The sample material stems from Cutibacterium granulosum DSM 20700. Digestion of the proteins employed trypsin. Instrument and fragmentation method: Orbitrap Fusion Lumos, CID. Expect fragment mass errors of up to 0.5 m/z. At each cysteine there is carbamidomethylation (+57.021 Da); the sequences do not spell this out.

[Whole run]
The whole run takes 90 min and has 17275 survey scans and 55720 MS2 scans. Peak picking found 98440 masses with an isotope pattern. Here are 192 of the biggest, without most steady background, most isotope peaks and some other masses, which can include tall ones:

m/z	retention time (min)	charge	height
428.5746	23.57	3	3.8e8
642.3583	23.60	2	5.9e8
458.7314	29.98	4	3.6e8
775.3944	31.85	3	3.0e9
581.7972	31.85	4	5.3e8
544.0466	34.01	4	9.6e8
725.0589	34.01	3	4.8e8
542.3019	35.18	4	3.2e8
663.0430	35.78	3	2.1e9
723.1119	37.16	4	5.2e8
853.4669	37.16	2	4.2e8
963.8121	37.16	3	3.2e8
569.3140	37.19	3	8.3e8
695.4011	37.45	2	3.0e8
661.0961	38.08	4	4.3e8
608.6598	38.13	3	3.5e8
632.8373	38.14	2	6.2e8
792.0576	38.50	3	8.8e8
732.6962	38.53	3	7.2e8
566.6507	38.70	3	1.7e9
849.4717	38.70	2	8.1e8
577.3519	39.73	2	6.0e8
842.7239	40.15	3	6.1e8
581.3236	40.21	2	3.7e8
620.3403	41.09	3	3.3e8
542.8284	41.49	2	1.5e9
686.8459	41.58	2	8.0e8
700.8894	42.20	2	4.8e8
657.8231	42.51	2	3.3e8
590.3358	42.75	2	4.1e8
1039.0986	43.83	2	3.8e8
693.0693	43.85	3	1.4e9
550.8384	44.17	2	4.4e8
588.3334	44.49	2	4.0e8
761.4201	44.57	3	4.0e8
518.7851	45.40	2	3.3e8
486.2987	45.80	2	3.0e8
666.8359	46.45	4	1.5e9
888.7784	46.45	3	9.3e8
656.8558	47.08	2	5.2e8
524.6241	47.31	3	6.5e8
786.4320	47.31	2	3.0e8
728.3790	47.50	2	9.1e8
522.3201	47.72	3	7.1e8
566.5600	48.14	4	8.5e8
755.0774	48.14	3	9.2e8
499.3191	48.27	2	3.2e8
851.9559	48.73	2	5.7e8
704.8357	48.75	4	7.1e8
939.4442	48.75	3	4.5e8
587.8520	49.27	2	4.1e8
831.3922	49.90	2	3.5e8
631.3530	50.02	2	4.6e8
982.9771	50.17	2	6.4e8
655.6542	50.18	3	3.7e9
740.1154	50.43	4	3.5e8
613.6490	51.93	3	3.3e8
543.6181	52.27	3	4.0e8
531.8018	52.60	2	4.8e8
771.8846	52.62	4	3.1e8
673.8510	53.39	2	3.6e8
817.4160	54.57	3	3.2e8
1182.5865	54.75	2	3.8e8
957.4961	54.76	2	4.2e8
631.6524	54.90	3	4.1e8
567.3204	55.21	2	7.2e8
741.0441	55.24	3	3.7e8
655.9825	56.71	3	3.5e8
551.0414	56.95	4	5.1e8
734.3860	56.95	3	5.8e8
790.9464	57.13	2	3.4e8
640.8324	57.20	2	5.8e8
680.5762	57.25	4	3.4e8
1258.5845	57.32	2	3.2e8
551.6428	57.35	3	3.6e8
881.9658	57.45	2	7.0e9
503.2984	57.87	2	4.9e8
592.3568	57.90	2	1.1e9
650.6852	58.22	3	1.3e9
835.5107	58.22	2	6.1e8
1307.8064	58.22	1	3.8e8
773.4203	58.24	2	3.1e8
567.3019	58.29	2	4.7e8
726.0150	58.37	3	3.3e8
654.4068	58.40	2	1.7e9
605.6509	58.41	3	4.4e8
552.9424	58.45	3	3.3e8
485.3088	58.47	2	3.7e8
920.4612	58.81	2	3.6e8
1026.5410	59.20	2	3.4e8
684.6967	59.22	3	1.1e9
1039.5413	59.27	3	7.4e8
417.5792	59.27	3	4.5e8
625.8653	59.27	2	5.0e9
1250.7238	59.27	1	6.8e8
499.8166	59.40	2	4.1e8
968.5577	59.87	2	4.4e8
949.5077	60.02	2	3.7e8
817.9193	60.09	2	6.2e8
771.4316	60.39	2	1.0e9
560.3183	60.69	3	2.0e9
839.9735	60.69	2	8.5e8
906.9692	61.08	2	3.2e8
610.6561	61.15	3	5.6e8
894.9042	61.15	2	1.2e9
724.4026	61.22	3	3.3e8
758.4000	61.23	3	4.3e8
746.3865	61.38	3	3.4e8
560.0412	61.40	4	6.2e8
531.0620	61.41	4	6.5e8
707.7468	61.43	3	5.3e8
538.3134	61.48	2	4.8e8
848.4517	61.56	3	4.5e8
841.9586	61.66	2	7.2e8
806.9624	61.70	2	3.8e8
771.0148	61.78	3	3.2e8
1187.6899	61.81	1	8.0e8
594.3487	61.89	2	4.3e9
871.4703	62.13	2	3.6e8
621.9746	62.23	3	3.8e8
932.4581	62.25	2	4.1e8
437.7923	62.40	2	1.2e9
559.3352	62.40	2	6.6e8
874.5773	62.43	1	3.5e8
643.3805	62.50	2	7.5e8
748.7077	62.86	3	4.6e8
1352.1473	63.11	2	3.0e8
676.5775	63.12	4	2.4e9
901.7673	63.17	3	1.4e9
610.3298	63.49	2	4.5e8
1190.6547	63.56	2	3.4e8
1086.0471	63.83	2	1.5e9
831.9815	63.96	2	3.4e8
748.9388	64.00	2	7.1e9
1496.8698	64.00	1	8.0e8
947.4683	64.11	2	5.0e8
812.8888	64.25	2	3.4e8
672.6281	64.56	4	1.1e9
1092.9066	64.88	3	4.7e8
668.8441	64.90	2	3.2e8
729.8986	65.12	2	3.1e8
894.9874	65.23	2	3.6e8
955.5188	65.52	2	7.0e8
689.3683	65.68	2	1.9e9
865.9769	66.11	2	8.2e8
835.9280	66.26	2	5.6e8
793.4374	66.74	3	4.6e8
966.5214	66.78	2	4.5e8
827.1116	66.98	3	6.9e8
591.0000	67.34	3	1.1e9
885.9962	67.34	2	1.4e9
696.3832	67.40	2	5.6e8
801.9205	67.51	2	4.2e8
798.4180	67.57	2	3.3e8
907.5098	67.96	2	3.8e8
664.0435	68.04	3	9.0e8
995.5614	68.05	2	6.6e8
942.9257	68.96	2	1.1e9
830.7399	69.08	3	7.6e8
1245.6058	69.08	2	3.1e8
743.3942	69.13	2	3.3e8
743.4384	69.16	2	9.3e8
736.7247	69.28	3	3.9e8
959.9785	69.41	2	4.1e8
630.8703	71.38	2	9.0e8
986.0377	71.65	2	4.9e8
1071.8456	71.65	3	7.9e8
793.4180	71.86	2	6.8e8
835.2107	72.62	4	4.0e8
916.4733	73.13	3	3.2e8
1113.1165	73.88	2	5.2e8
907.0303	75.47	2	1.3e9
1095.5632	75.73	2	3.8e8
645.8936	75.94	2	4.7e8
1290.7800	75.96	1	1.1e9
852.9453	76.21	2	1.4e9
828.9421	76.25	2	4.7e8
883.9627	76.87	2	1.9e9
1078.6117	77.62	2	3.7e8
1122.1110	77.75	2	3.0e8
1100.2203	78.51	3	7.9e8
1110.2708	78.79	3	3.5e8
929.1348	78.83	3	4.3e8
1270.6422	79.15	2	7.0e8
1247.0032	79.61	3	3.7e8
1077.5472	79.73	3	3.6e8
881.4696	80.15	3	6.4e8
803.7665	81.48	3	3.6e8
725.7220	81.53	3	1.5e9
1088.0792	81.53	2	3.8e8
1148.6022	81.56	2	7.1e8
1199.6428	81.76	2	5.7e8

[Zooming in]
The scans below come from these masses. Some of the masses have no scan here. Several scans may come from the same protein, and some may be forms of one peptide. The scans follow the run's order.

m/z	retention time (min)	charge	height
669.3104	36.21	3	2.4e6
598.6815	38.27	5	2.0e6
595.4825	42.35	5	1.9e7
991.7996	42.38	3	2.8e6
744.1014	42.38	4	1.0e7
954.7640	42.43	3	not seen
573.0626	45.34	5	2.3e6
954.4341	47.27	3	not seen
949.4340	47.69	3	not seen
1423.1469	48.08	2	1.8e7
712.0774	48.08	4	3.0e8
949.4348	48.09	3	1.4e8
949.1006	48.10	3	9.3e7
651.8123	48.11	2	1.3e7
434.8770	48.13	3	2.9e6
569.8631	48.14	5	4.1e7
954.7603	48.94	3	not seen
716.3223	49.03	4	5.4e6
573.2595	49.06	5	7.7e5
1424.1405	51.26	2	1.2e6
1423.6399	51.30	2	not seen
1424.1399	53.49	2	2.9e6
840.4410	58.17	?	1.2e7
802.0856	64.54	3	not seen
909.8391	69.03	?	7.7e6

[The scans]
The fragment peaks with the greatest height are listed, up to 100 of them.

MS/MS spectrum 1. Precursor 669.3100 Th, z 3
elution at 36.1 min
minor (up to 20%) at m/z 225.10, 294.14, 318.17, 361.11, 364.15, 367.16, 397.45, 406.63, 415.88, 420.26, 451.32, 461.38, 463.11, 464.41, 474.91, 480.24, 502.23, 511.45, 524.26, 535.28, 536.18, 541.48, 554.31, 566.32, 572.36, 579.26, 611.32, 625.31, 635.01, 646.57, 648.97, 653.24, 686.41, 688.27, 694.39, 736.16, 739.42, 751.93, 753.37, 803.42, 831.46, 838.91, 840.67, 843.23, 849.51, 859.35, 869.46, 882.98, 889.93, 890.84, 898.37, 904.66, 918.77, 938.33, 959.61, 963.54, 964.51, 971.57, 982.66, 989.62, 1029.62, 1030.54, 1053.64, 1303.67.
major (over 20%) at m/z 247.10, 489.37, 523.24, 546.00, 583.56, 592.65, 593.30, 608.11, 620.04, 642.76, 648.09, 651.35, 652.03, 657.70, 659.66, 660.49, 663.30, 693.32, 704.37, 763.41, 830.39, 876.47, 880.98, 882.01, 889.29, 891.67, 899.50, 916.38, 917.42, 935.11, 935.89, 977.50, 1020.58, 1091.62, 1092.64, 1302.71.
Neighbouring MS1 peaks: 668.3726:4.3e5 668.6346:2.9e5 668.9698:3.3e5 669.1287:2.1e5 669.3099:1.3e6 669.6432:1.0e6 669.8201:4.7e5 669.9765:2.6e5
Likeliest peptide: HSSTQYPDLFHTEVCGK
Assignment confidence: 99%
Matched peaks: y3 (364.15); y6 (693.32); y7 (830.39); y7++ (415.88); y8 (977.50); y9++ (546.00); y11 (1302.71); y11++ (652.03); y15++ (891.67); y16++ (935.11); b2 (225.10); b6 (704.37); b8 (916.38); b11++ (657.70); b3-H2O (294.14); b5-H2O (523.24); b8-H2O (898.37); y8++ or y12+++ (489.37); prec-H2O+++ (663.30); y6 M+1 (694.39); y7 M+1 (831.46); y11 M+1 (1303.67)

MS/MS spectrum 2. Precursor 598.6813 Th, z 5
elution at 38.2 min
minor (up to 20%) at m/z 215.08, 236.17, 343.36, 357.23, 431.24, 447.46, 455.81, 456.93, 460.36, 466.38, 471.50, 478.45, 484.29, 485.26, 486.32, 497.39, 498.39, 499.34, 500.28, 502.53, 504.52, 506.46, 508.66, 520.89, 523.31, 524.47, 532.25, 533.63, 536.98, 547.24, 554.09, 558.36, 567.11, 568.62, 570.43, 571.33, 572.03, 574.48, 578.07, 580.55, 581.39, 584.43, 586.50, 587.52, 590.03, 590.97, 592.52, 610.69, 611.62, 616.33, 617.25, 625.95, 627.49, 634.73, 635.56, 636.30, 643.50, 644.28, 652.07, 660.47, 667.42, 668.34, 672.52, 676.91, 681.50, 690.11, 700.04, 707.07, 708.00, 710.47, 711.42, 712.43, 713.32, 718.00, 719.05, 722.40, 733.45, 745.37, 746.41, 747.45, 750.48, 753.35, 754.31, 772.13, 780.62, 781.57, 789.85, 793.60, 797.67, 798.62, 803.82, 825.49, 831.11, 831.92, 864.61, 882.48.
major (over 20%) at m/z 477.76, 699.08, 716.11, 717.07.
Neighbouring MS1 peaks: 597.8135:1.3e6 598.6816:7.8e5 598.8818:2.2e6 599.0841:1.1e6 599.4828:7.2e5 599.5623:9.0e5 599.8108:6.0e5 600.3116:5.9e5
Likeliest peptide: HM[Oxidation]TIWGNHSSTQYPDLFHTEVCGKK
Assignment confidence: 90%
Matched peaks: y12++ (716.11); y12+++ (477.76); y13++ (797.67); b4 (499.34); b12++ (699.08); b13++ (780.62); b4 M+1 (500.28)

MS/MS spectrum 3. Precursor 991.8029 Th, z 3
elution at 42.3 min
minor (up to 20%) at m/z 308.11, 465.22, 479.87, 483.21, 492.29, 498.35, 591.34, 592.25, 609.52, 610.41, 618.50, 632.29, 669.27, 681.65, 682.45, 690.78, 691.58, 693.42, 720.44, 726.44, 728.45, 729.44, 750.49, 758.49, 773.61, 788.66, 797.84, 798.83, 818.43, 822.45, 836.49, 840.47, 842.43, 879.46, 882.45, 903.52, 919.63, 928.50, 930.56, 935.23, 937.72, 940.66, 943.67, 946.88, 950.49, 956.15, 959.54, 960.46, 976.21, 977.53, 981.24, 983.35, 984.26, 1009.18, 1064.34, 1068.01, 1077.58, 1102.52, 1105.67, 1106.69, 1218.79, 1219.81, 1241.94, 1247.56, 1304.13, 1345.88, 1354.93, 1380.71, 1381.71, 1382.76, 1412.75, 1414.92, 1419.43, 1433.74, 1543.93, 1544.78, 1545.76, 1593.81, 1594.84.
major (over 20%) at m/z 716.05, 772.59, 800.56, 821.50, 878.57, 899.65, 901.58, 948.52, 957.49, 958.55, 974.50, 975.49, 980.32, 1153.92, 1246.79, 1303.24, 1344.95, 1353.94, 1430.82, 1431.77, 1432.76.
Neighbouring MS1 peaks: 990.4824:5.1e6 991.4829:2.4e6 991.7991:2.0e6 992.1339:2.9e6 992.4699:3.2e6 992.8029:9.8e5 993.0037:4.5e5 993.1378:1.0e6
Against scan 2, the neutral mass is about 15.98 Da lighter. The peaks in common include that scan's y12++ and y13++. Moved by the same mass, divided by the ion's charge: that scan's b4 to 483.21, b12++ to 690.78, b13++ to 772.59.
Likeliest peptide: HMTIWGNHSSTQYPDLFHTEVCGKK
Assignment confidence: 99%
Matched peaks: y4 (492.29); y5 (591.34); y6 (720.44); y7 (821.50); y8 (958.55); y8++ (479.87); y9 (1105.67); y10 (1218.79); y12 (1430.82); y12++ (716.05); y13 (1593.81); y13++ (797.84); b4 (483.21); b5 (669.27); b6 (726.44); b7 (840.47); b8 (977.53); b12 (1380.71); b12++ (690.78); b13 (1543.93); b13++ (772.59); b15++ (878.57); b16++ (935.23); b21++ (1241.94); y12-H2O (1412.75); y13-H2O++ (788.66); b4-H2O (465.22); y9 M+1 (1106.69); y10 M+1 (1219.81); b12 M+1 (1381.71); y13 M+1 (1594.84)

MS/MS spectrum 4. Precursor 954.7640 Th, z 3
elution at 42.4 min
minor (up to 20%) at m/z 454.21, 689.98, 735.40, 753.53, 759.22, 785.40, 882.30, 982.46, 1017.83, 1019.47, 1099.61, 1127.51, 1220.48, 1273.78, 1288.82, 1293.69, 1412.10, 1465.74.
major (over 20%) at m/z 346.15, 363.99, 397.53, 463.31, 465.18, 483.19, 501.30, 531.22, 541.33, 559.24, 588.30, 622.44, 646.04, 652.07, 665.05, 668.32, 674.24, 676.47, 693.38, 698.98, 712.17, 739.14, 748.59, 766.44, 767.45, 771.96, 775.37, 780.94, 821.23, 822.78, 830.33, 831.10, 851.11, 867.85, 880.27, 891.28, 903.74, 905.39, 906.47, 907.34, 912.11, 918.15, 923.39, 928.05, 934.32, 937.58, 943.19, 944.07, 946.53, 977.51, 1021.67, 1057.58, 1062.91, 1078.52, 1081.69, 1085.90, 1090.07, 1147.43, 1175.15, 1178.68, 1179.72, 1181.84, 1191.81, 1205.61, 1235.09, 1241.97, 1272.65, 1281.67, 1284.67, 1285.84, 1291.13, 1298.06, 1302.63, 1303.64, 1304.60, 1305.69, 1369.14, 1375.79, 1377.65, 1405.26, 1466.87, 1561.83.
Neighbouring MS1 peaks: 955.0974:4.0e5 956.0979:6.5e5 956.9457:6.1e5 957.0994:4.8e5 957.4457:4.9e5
Likeliest peptide: HM[Oxidation]TIWGN[Deamidated]HSSTQYPDLFHTEVCGK
Assignment confidence: 35%
Alternatives: HM[Oxidation]TIWGNHSSTQYPDLFHTEVCGK picked at isotope +1 (30%)
Matched peaks for the first candidate: y3 (363.99); y4 (463.31); y6 (693.38); y7 (830.33); y8 (977.51); y10 (1205.61); y11 (1302.63); y11++ (652.07); y12 (1465.74); y15++ (891.28); b9++ (541.33); b13++ (780.94); b18++ (1085.90); y3-H2O (346.15); y11-H2O (1284.67); y11-H2O M+1 (1285.84); y11 M+1 (1303.64)

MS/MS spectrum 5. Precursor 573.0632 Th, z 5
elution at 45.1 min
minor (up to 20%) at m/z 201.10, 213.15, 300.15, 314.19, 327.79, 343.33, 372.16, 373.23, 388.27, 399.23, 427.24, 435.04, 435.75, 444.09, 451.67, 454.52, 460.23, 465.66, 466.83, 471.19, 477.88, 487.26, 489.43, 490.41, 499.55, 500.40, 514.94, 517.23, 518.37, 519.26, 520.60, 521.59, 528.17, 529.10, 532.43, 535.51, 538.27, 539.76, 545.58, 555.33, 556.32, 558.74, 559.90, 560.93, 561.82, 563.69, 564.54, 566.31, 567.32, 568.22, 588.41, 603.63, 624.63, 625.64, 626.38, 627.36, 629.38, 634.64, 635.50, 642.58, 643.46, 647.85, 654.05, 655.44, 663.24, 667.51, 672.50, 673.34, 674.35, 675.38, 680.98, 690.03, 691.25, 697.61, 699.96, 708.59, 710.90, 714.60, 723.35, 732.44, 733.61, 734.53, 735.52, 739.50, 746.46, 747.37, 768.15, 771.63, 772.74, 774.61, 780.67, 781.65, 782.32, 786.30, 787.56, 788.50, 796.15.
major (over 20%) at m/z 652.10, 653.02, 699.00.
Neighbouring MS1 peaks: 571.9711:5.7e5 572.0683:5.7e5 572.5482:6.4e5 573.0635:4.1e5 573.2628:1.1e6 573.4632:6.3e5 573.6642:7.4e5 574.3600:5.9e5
Compared with scan 2, the neutral mass is about 128.09 Da lighter. Shared peaks include scan 2's b12++ and b13++. Moved by the same mass, divided by the ion's charge: that scan's y12++ to 652.10 (y11++ here), y13++ to 733.61 (y12++ here).
Likeliest peptide: HM[Oxidation]TIWGNHSSTQYPDLFHTEVCGK
Assignment confidence: 80%
Matched peaks: y11++ (652.10); y12++ (733.61); b12++ (699.00); b13++ (780.67); y8++ or y12+++ (489.43)

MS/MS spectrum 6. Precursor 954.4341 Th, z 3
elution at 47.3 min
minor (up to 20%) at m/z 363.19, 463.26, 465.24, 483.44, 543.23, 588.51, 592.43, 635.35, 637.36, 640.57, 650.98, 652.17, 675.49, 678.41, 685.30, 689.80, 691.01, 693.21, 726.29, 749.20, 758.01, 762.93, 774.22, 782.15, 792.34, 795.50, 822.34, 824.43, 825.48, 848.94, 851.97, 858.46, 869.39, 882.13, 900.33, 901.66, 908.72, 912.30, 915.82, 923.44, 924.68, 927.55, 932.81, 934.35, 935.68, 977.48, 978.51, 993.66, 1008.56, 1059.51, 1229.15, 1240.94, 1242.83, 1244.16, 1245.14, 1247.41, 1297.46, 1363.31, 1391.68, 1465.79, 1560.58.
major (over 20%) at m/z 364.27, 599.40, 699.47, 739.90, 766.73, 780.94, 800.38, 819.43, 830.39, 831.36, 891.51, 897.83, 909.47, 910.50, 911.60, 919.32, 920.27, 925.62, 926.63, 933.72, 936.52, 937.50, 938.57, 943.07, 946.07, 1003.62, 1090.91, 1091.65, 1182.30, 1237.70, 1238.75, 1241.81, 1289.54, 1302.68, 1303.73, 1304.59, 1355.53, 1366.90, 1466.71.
Relative to scan 1, the neutral mass is about 855.37 Da heavier. The peaks in common include scan 1's y3, y6, y7, y8, y11 and y15++.
Likeliest peptide: HM[Oxidation]TIWGNHSSTQYPDLFHTEVCGK
Assignment confidence: 99%
Matched peaks: y3 (364.27); y4 (463.26); y5 (592.43); y6 (693.21); y7 (830.39); y8 (977.48); y11 (1302.68); y12 (1465.79); y15++ (891.51); y17++ (1003.62); y20++ (1182.30); y21++ (1238.75); y22++ (1289.54); b5 (685.30); b8 (993.66); b16++ (943.07)

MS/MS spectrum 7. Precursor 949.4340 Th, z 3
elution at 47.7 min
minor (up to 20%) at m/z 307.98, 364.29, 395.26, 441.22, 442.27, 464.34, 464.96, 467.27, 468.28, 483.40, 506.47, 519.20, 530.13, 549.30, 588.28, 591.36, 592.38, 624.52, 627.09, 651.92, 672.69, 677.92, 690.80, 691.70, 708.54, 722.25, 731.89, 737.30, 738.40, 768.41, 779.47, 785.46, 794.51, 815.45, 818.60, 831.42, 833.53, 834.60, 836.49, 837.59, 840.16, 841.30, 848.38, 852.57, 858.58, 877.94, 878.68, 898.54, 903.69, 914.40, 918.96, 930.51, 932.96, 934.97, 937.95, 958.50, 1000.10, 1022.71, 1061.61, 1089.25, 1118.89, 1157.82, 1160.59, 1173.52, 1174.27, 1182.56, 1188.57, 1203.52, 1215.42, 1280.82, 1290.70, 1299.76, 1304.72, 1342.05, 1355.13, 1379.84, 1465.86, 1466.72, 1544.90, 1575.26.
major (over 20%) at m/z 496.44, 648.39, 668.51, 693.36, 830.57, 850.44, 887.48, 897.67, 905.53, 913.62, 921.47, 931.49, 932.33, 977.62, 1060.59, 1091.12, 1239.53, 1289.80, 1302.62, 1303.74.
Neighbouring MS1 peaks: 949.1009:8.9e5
Against scan 6, the neutral mass is about 15.00 Da lighter. Recurring here: scan 6's y5, y6, y7, y8, y11, y12, y20++ and y22++.
Likeliest peptide: HMTIWGN[Deamidated]HSSTQYPDLFHTEVCGK
Assignment confidence: 65%
Alternatives: HMTIWGNHSSTQYPDLFHTEVCGK picked at isotope +1 (15%); HMTIWGNHSSTQ[Deamidated]YPDLFHTEVCGK (10%)
Matched peaks for the first candidate: y3 (364.29); y5 (592.38); y6 (693.36); y7 (830.57); y8 (977.62); y11 (1302.62); y11++ (651.92); y12 (1465.86); y16++ (934.97); y20++ (1182.56); y21++ (1239.53); y22++ (1289.80); y23++ (1355.13); b4 (483.40); b7 (841.30); b12++ (691.70); b13 (1544.90); y10-NH3 (1188.57); y7 M+1 (831.42); y11 M+1 (1303.74); y12 M+1 (1466.72)

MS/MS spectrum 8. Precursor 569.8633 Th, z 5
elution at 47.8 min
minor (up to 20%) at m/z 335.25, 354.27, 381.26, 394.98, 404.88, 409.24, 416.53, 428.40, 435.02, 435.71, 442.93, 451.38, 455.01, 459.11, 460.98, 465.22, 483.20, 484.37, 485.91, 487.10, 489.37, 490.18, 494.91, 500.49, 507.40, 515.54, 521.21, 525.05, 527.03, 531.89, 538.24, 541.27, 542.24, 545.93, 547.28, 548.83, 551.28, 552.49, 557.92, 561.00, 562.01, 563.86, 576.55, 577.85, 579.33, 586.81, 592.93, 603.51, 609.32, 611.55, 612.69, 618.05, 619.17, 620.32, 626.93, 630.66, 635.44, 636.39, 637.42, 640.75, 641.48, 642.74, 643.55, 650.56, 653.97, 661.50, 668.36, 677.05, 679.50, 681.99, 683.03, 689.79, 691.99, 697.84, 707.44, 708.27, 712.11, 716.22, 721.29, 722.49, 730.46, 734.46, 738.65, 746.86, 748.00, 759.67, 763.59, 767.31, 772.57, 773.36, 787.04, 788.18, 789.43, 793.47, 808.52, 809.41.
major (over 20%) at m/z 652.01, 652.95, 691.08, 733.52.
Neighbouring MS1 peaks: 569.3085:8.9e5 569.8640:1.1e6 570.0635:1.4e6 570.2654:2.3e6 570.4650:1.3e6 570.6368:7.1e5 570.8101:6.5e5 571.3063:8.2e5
Against scan 3, the neutral mass is about 128.11 Da lighter. The peaks in common include that scan's b4, b12++ and b13++. Moved by the same mass, divided by the ion's charge: scan 3's y12++ to 652.01 (y11++ here), y13++ to 733.52 (y12++ here).
Likeliest peptide: HMTIWGNHSSTQYPDLFHTEVCGK
Assignment confidence: 90%
Matched peaks: y11++ (652.01); y12++ (733.52); y18+++ (707.44); b4 (483.20); b12++ (691.08); b13++ (772.57); b13+++ (515.54)

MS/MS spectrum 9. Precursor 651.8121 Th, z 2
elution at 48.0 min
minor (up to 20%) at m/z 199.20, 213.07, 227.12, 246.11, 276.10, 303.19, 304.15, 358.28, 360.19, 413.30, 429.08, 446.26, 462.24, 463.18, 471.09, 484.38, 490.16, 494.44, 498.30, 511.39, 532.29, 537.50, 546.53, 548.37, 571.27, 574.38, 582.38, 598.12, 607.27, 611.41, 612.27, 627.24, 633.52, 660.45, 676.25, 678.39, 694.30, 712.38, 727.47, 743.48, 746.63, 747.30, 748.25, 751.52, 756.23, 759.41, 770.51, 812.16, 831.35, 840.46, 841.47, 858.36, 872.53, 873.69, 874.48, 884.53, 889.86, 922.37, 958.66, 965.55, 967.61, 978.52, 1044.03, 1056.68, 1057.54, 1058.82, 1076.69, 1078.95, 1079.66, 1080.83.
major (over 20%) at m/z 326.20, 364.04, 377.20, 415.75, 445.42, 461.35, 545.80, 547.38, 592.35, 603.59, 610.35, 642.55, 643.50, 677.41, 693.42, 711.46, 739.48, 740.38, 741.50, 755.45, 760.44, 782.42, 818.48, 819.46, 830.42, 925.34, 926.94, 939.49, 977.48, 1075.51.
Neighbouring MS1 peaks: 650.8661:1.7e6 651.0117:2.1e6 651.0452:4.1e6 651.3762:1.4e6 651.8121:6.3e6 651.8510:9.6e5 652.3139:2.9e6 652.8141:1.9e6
Compared with scan 1, the neutral mass is about 703.30 Da lighter. Recurring here: scan 1's y6, y7, y7++, y8 and y9++. Shifted by that mass: scan 1's b8 to 213.07 (b2 here).
Likeliest peptide: PDLFHTEVCGK
Assignment confidence: 99%
Matched peaks: y4 (463.18); y5 (592.35); y6 (693.42); y7 (830.42); y7++ (415.75); y8 (977.48); y9++ (545.80); y10++ (603.59); b2 (213.07); b3 (326.20); b5 (610.35); b6 (711.46); b7 (840.46); b8 (939.49); prec-H2O++ (642.55); b5 M+1 (611.41); y6 M+1 (694.30); b6 M+1 (712.38); y7 M+1 (831.35); y8 M+1 (978.52)

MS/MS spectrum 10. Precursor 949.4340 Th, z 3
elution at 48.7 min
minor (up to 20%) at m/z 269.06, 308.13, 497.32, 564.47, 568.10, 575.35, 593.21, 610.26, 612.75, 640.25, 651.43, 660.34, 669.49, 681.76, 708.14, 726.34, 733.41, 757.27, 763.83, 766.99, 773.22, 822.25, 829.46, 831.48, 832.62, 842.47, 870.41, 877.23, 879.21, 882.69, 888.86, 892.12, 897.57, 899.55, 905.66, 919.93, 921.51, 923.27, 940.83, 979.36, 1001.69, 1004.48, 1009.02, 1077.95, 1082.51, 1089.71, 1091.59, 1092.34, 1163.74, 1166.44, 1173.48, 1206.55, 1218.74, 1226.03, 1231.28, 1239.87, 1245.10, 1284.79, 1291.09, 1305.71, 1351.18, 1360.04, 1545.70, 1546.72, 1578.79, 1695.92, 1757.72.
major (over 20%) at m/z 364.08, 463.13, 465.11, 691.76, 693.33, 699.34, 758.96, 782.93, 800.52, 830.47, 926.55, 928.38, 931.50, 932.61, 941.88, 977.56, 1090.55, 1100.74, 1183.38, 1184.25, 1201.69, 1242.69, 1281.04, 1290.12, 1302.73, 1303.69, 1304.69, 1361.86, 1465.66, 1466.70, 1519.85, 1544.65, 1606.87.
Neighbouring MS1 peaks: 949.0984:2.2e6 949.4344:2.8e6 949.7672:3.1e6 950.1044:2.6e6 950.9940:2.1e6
Compared with scan 6, this peptide measures about 15.00 Da lighter. Shared peaks include scan 6's y3, y4, y6, y7, y11 and y12.
Likeliest peptide: HMTIWGNHSSTQ[Deamidated]YPDLFHTEVCGK
Assignment confidence: 85%
Alternatives: HMTIWGN[Deamidated]HSSTQYPDLFHTEVCGK (10%)
Matched peaks for the first candidate: y3 (364.08); y4 (463.13); y6 (693.33); y7 (830.47); y9 (1090.55); y11 (1302.73); y12 (1465.66); y12++ (733.41); y14 (1695.92); y15++ (892.12); y19++ (1089.71); b2 (269.06); b5 (669.49); b6 (726.34); b12++ (691.76); b13 (1544.65); b13++ (773.22); b15++ (879.21); b17++ (1009.02); b5-H2O (651.43); b16-H2O++ or y16-H2O++ (926.55); y8 or b8 (977.56); y7 M+1 (831.48); y9 M+1 (1091.59); y12 M+1 (1466.70); b13 M+1 (1545.70)

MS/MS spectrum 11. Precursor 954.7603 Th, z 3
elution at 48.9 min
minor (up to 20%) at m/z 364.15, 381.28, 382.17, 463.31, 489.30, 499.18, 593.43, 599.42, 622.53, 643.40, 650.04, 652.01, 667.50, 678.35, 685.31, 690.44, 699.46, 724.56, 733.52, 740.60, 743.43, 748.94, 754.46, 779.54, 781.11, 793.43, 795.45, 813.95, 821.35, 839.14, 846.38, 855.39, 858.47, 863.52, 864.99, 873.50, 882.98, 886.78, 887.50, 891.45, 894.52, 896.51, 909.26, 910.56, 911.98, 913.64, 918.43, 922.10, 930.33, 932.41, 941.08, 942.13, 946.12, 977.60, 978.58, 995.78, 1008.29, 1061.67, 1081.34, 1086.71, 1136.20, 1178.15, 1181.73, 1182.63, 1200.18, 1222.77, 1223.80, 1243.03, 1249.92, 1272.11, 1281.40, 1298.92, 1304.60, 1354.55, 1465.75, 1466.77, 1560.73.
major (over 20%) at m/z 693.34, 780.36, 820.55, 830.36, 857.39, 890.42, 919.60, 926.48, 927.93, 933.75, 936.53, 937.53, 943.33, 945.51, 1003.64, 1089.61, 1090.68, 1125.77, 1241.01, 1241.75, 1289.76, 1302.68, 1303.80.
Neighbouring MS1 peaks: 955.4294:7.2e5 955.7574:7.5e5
Against scan 6, the neutral mass is about 0.98 Da heavier. Recurring here: that scan's y6, y7, y8, y11, y12, y17++, y20++ and y22++.
Likeliest peptide: HM[Oxidation]TIWGN[Deamidated]HSSTQYPDLFHTEVCGK
Assignment confidence: 95%
Matched peaks: y3 (364.15); y4 (463.31); y6 (693.34); y7 (830.36); y8 (977.60); y9 (1090.68); y11 (1302.68); y11++ (652.01); y12 (1465.75); y12++ (733.52); y17++ (1003.64); y19++ (1089.61); y20++ (1182.63); y22++ (1289.76); b4 (499.18); b5 (685.31); b7 (857.39); b12++ (699.46); b13 (1560.73); b19++ (1136.20); b12-H2O++ (690.44); b21-H2O++ (1241.01); b7 M+1 (858.47); y11 M+1 (1303.80); y12 M+1 (1466.77)

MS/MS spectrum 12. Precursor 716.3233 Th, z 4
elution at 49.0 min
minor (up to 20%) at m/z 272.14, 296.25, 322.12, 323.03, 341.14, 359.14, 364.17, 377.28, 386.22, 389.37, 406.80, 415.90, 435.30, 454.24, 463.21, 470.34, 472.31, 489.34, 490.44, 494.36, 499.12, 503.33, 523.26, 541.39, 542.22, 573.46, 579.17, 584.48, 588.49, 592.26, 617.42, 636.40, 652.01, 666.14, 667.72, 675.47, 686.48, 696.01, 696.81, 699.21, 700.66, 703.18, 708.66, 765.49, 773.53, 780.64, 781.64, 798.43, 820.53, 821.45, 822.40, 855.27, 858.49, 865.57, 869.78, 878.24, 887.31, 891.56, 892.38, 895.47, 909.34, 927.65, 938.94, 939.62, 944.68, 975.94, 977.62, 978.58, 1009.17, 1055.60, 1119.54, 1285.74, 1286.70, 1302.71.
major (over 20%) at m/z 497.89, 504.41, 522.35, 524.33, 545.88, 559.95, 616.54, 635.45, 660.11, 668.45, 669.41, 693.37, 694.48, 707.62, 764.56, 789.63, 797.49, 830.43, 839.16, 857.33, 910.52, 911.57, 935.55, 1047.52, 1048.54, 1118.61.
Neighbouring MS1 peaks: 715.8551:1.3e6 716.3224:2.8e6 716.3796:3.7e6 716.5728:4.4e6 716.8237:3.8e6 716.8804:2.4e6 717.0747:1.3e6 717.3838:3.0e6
The same neutral mass as scan 11, in a different charge state and at about the same time. Recurring here: scan 11's b7, y3, y4, y6, y7, y8 and y11.
Likeliest peptide: HM[Oxidation]TIWGN[Deamidated]HSSTQYPDLFHTEVCGK
Assignment confidence: 90%
Matched peaks: y3 (364.17); y4 (463.21); y5 (592.26); y6 (693.37); y7 (830.43); y8 (977.62); y9++ (545.88); y11 (1302.71); y13++ (797.49); y15++ (891.56); y18+++ (707.62); y23+++ (909.34); b3 (386.22); b7 (857.33); b8++ (497.89); b9++ (541.39); b11++ (635.45); b7 M+1 (858.49); y8 M+1 (978.58)

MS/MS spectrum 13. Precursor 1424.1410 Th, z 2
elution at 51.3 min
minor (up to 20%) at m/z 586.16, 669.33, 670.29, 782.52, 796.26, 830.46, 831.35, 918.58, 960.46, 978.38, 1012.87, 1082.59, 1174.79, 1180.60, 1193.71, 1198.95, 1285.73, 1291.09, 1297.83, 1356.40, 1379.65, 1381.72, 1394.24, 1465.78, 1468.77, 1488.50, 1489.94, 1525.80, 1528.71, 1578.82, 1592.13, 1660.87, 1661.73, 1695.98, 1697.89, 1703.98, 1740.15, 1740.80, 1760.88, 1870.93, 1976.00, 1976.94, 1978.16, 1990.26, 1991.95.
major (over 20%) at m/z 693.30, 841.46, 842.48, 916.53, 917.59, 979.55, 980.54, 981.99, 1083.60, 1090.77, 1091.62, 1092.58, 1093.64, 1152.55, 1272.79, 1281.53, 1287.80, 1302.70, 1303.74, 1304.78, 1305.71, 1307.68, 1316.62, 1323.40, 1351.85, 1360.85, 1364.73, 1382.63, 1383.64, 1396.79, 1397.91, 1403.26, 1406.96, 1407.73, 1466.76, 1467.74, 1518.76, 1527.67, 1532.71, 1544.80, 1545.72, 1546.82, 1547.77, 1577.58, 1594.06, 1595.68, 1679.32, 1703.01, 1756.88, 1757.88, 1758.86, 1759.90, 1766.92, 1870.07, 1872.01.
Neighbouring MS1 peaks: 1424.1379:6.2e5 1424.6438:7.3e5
Against scan 10, the neutral mass is about 0.99 Da heavier. Shared peaks include scan 10's b5, y6, y7, y9, y11, y12 and y14.
Likeliest peptide: HMTIWGN[Deamidated]HSSTQ[Deamidated]YPDLFHTEVCGK
Assignment confidence: 55%
Alternatives: HMTIWGN[Deamidated]HSSTQYPDLFHTEVCGK picked at isotope +1 (25%)
Matched peaks for the first candidate: y6 (693.30); y7 (830.46); y9 (1090.77); y11 (1302.70); y12 (1465.78); y14 (1695.98); y16 (1870.07); b5 (669.33); b7 (841.46); b8 (978.38); b10 (1152.55); b12 (1382.63); b13 (1545.72); b15 (1757.88); y11-NH3 (1285.73); b12-H2O (1364.73); b13-H2O (1527.67); b15-NH3 (1740.80); b8-H2O or y8-NH3 (960.46); b13 M+1 (1546.82); b15 M+1 (1758.86)

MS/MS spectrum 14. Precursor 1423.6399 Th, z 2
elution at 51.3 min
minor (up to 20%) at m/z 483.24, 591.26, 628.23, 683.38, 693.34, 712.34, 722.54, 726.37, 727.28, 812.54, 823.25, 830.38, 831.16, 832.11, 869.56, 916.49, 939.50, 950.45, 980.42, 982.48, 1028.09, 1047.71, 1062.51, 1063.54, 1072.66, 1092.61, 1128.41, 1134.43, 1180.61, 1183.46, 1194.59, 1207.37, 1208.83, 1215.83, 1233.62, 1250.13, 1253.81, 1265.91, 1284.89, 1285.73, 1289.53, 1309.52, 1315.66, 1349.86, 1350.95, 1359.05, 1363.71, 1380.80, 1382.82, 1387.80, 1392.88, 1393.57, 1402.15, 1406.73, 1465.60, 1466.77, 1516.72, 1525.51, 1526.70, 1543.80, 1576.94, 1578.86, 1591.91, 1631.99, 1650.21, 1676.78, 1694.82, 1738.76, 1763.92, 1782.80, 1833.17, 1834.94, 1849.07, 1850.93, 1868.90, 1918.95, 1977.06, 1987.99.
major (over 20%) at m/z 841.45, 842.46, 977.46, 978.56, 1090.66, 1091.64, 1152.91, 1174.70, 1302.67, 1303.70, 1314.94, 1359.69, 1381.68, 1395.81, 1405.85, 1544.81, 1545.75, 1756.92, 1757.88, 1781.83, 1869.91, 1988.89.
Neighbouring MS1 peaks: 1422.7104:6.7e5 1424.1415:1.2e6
The same neutral mass as scan 10, at another charge, but 3 min later. A modification may sit on another residue here, which would move the fragments between the two sites. Recurring here: scan 10's b6, b13, y6, y7, y9, y11 and y12.
Likeliest peptide: HMTIWGN[Deamidated]HSSTQYPDLFHTEVCGK
Assignment confidence: 95%
Matched peaks: y6 (693.34); y7 (830.38); y8 (977.46); y9 (1090.66); y11 (1302.67); y12 (1465.60); y14 (1694.82); y15 (1781.83); y16 (1868.90); y22++ (1289.53); b4 (483.24); b6 (726.37); b7 (841.45); b8 (978.56); b11 (1253.81); b12 (1381.68); b13 (1544.81); b15 (1756.92); b16 (1869.91); y9-H2O (1072.66); y11-NH3 (1285.73); y14-H2O (1676.78); y15-H2O (1763.92); y16-H2O (1850.93); y17-H2O (1987.99); b7-H2O (823.25); b10-H2O (1134.43); b12-H2O (1363.71); b13-H2O (1526.70); b15-H2O (1738.76); a8 (950.45); y7-H2O or b14-H2O++ (812.54); y17-NH3 or a17 (1988.89); y9 M+1 (1091.64); y11 M+1 (1303.70); b12 M+1 (1382.82); y12 M+1 (1466.77); b13 M+1 (1545.75); b15 M+1 (1757.88); y15 M+1 (1782.80)

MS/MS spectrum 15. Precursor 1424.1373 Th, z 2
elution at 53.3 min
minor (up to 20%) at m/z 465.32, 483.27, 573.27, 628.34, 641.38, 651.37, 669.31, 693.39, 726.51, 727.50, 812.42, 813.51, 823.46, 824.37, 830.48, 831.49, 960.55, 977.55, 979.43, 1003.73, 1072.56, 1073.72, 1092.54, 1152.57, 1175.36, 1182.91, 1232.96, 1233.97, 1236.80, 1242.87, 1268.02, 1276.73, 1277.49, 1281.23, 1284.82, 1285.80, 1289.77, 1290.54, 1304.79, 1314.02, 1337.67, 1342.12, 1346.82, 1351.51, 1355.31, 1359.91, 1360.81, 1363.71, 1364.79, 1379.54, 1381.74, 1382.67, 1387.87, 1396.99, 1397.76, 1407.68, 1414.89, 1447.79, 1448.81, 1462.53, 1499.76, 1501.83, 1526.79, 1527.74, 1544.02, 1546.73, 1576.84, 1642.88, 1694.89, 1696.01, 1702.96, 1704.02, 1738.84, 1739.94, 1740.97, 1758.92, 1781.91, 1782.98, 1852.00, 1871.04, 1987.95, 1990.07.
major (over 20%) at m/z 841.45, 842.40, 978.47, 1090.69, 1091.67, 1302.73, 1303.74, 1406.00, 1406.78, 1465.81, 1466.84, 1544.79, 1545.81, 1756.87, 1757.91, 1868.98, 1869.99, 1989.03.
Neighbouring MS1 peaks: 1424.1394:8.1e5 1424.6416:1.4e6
Likeliest peptide: HMTIWGN[Deamidated]HSSTQYPDLFHTEVCGK picked at isotope +1
Assignment confidence: 90%
Matched peaks: y6 (693.39); y7 (830.48); y8 (977.55); y9 (1090.69); y11 (1302.73); y12 (1465.81); y14 (1694.89); y15 (1781.91); y16 (1868.98); y17++ (1003.73); y22++ (1289.77); y23++ (1355.31); b4 (483.27); b5 (669.31); b6 (726.51); b7 (841.45); b8 (978.47); b10 (1152.57); b12 (1381.74); b13 (1544.79); b15 (1756.87); b16 (1869.99); y9-H2O (1072.56); y11-H2O (1284.82); y12-H2O (1447.79); y13-NH3 (1576.84); y17-H2O (1987.95); b4-H2O (465.32); b5-H2O (651.37); b7-H2O (823.46); b12-H2O (1363.71); b13-H2O (1526.79); b15-H2O (1738.84); a5 (641.38); b16-H2O or y16-NH3 (1852.00); y17-NH3 or a17 (1989.03); prec-H2O++ (1414.89); y7 M+1 (831.49); b7 M+1 (842.40); b8 M+1 (979.43); y11-H2O M+1 (1285.80); y11 M+1 (1303.74); b12-H2O M+1 (1364.79); b12 M+1 (1382.67); y12 M+1 (1466.84); y14 M+1 (1696.01); b15-H2O M+1 (1739.94); b15 M+1 (1757.91); b16 M+1 (1871.04)

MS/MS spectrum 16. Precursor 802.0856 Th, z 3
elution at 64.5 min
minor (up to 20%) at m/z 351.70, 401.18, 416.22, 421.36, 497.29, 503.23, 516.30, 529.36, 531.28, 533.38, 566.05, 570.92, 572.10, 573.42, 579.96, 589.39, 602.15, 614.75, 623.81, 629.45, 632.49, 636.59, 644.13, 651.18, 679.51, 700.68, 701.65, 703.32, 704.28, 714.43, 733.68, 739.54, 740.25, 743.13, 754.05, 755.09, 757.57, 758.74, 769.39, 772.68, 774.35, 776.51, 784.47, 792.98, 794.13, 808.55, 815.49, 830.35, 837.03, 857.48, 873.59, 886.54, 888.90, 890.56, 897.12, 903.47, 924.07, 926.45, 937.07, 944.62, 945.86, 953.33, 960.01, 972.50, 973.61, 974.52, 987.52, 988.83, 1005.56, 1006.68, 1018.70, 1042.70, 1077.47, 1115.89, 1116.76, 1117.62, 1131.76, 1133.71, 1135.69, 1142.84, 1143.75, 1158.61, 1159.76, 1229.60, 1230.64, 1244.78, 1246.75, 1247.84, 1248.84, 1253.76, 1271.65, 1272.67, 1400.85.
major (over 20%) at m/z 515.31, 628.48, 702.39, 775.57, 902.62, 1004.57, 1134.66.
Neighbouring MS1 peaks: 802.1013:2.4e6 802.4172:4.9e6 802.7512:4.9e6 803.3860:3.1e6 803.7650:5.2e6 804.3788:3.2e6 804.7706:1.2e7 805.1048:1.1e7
Likeliest peptide: KASELVEQSWIENDFIPTVAK
Assignment confidence: 99%
Matched peaks: y5 (515.31); y7 (775.57); y8 (890.56); y9 (1004.57); y10 (1133.71); y11 (1246.75); y11++ (623.81); b4 (416.22); b5 (529.36); b9 (972.50); b10 (1158.61); b10++ (579.96); b11 (1271.65); b11++ (636.59); b12 (1400.85); b16++ (945.86); y8-NH3 (873.59); b7-H2O (739.54); b10-H2O++ (570.92); b11-H2O (1253.76); y6 or b6 (628.48); b7 or y7-H2O (757.57); b14++ or y14-H2O++ (815.49); y5 M+1 (516.30); y7 M+1 (776.51); b10 M+1 (1159.76); b11 M+1 (1272.67)

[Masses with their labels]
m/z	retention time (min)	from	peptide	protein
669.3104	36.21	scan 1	HSSTQYPDLFHTEVCGK	Malate dehydrogenase (U1GAN0)
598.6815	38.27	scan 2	HM[Oxidation]TIWGNHSSTQYPDLFHTEVCGKK	Malate dehydrogenase (U1GAN0)
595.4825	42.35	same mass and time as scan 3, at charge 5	HMTIWGNHSSTQYPDLFHTEVCGKK	Malate dehydrogenase (U1GAN0)
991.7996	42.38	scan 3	HMTIWGNHSSTQYPDLFHTEVCGKK	Malate dehydrogenase (U1GAN0)
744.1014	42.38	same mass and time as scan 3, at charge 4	HMTIWGNHSSTQYPDLFHTEVCGKK	Malate dehydrogenase (U1GAN0)
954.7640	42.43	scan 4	HM[Oxidation]TIWGN[Deamidated]HSSTQYPDLFHTEVCGK (only a guess)	Malate dehydrogenase (U1GAN0), if the peptide is right
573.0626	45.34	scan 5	HM[Oxidation]TIWGNHSSTQYPDLFHTEVCGK (uncertain)	Malate dehydrogenase (U1GAN0), if the peptide is right
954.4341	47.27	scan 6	HM[Oxidation]TIWGNHSSTQYPDLFHTEVCGK	Malate dehydrogenase (U1GAN0)
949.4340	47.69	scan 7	HMTIWGN[Deamidated]HSSTQYPDLFHTEVCGK (modification uncertain)	Malate dehydrogenase (U1GAN0)
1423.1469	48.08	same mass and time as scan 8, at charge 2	HMTIWGNHSSTQYPDLFHTEVCGK	Malate dehydrogenase (U1GAN0)
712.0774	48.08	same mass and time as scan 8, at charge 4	HMTIWGNHSSTQYPDLFHTEVCGK	Malate dehydrogenase (U1GAN0)
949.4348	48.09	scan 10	HMTIWGNHSSTQ[Deamidated]YPDLFHTEVCGK (site uncertain)	Malate dehydrogenase (U1GAN0)
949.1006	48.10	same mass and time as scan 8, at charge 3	HMTIWGNHSSTQYPDLFHTEVCGK	Malate dehydrogenase (U1GAN0)
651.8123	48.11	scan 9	PDLFHTEVCGK	Malate dehydrogenase (U1GAN0)
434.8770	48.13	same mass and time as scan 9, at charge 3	PDLFHTEVCGK	Malate dehydrogenase (U1GAN0)
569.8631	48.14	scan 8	HMTIWGNHSSTQYPDLFHTEVCGK	Malate dehydrogenase (U1GAN0)
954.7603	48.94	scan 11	HM[Oxidation]TIWGN[Deamidated]HSSTQYPDLFHTEVCGK	Malate dehydrogenase (U1GAN0)
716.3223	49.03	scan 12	HM[Oxidation]TIWGN[Deamidated]HSSTQYPDLFHTEVCGK	Malate dehydrogenase (U1GAN0)
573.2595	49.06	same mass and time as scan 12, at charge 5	HM[Oxidation]TIWGN[Deamidated]HSSTQYPDLFHTEVCGK	Malate dehydrogenase (U1GAN0)
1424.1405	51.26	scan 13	HMTIWGN[Deamidated]HSSTQ[Deamidated]YPDLFHTEVCGK (uncertain)	Malate dehydrogenase (U1GAN0), if the peptide is right
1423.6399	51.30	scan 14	HMTIWGN[Deamidated]HSSTQYPDLFHTEVCGK	Malate dehydrogenase (U1GAN0)
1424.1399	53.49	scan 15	HMTIWGN[Deamidated]HSSTQYPDLFHTEVCGK picked at isotope +1	Malate dehydrogenase (U1GAN0)
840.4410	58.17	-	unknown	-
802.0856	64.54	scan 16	KASELVEQSWIENDFIPTVAK	Malate dehydrogenase (U1GAN0)
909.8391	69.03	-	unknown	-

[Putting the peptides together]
- Scans 1, 2, 3, 6, 7, 8, 9, 10, 11, 12, 14, 15 and 16: 5 peptides of Malate dehydrogenase (H641_08667, U1GAN0). These scans cover residues 191-235 of its 338 residues. Scans 4, 5 and 13 may belong here too.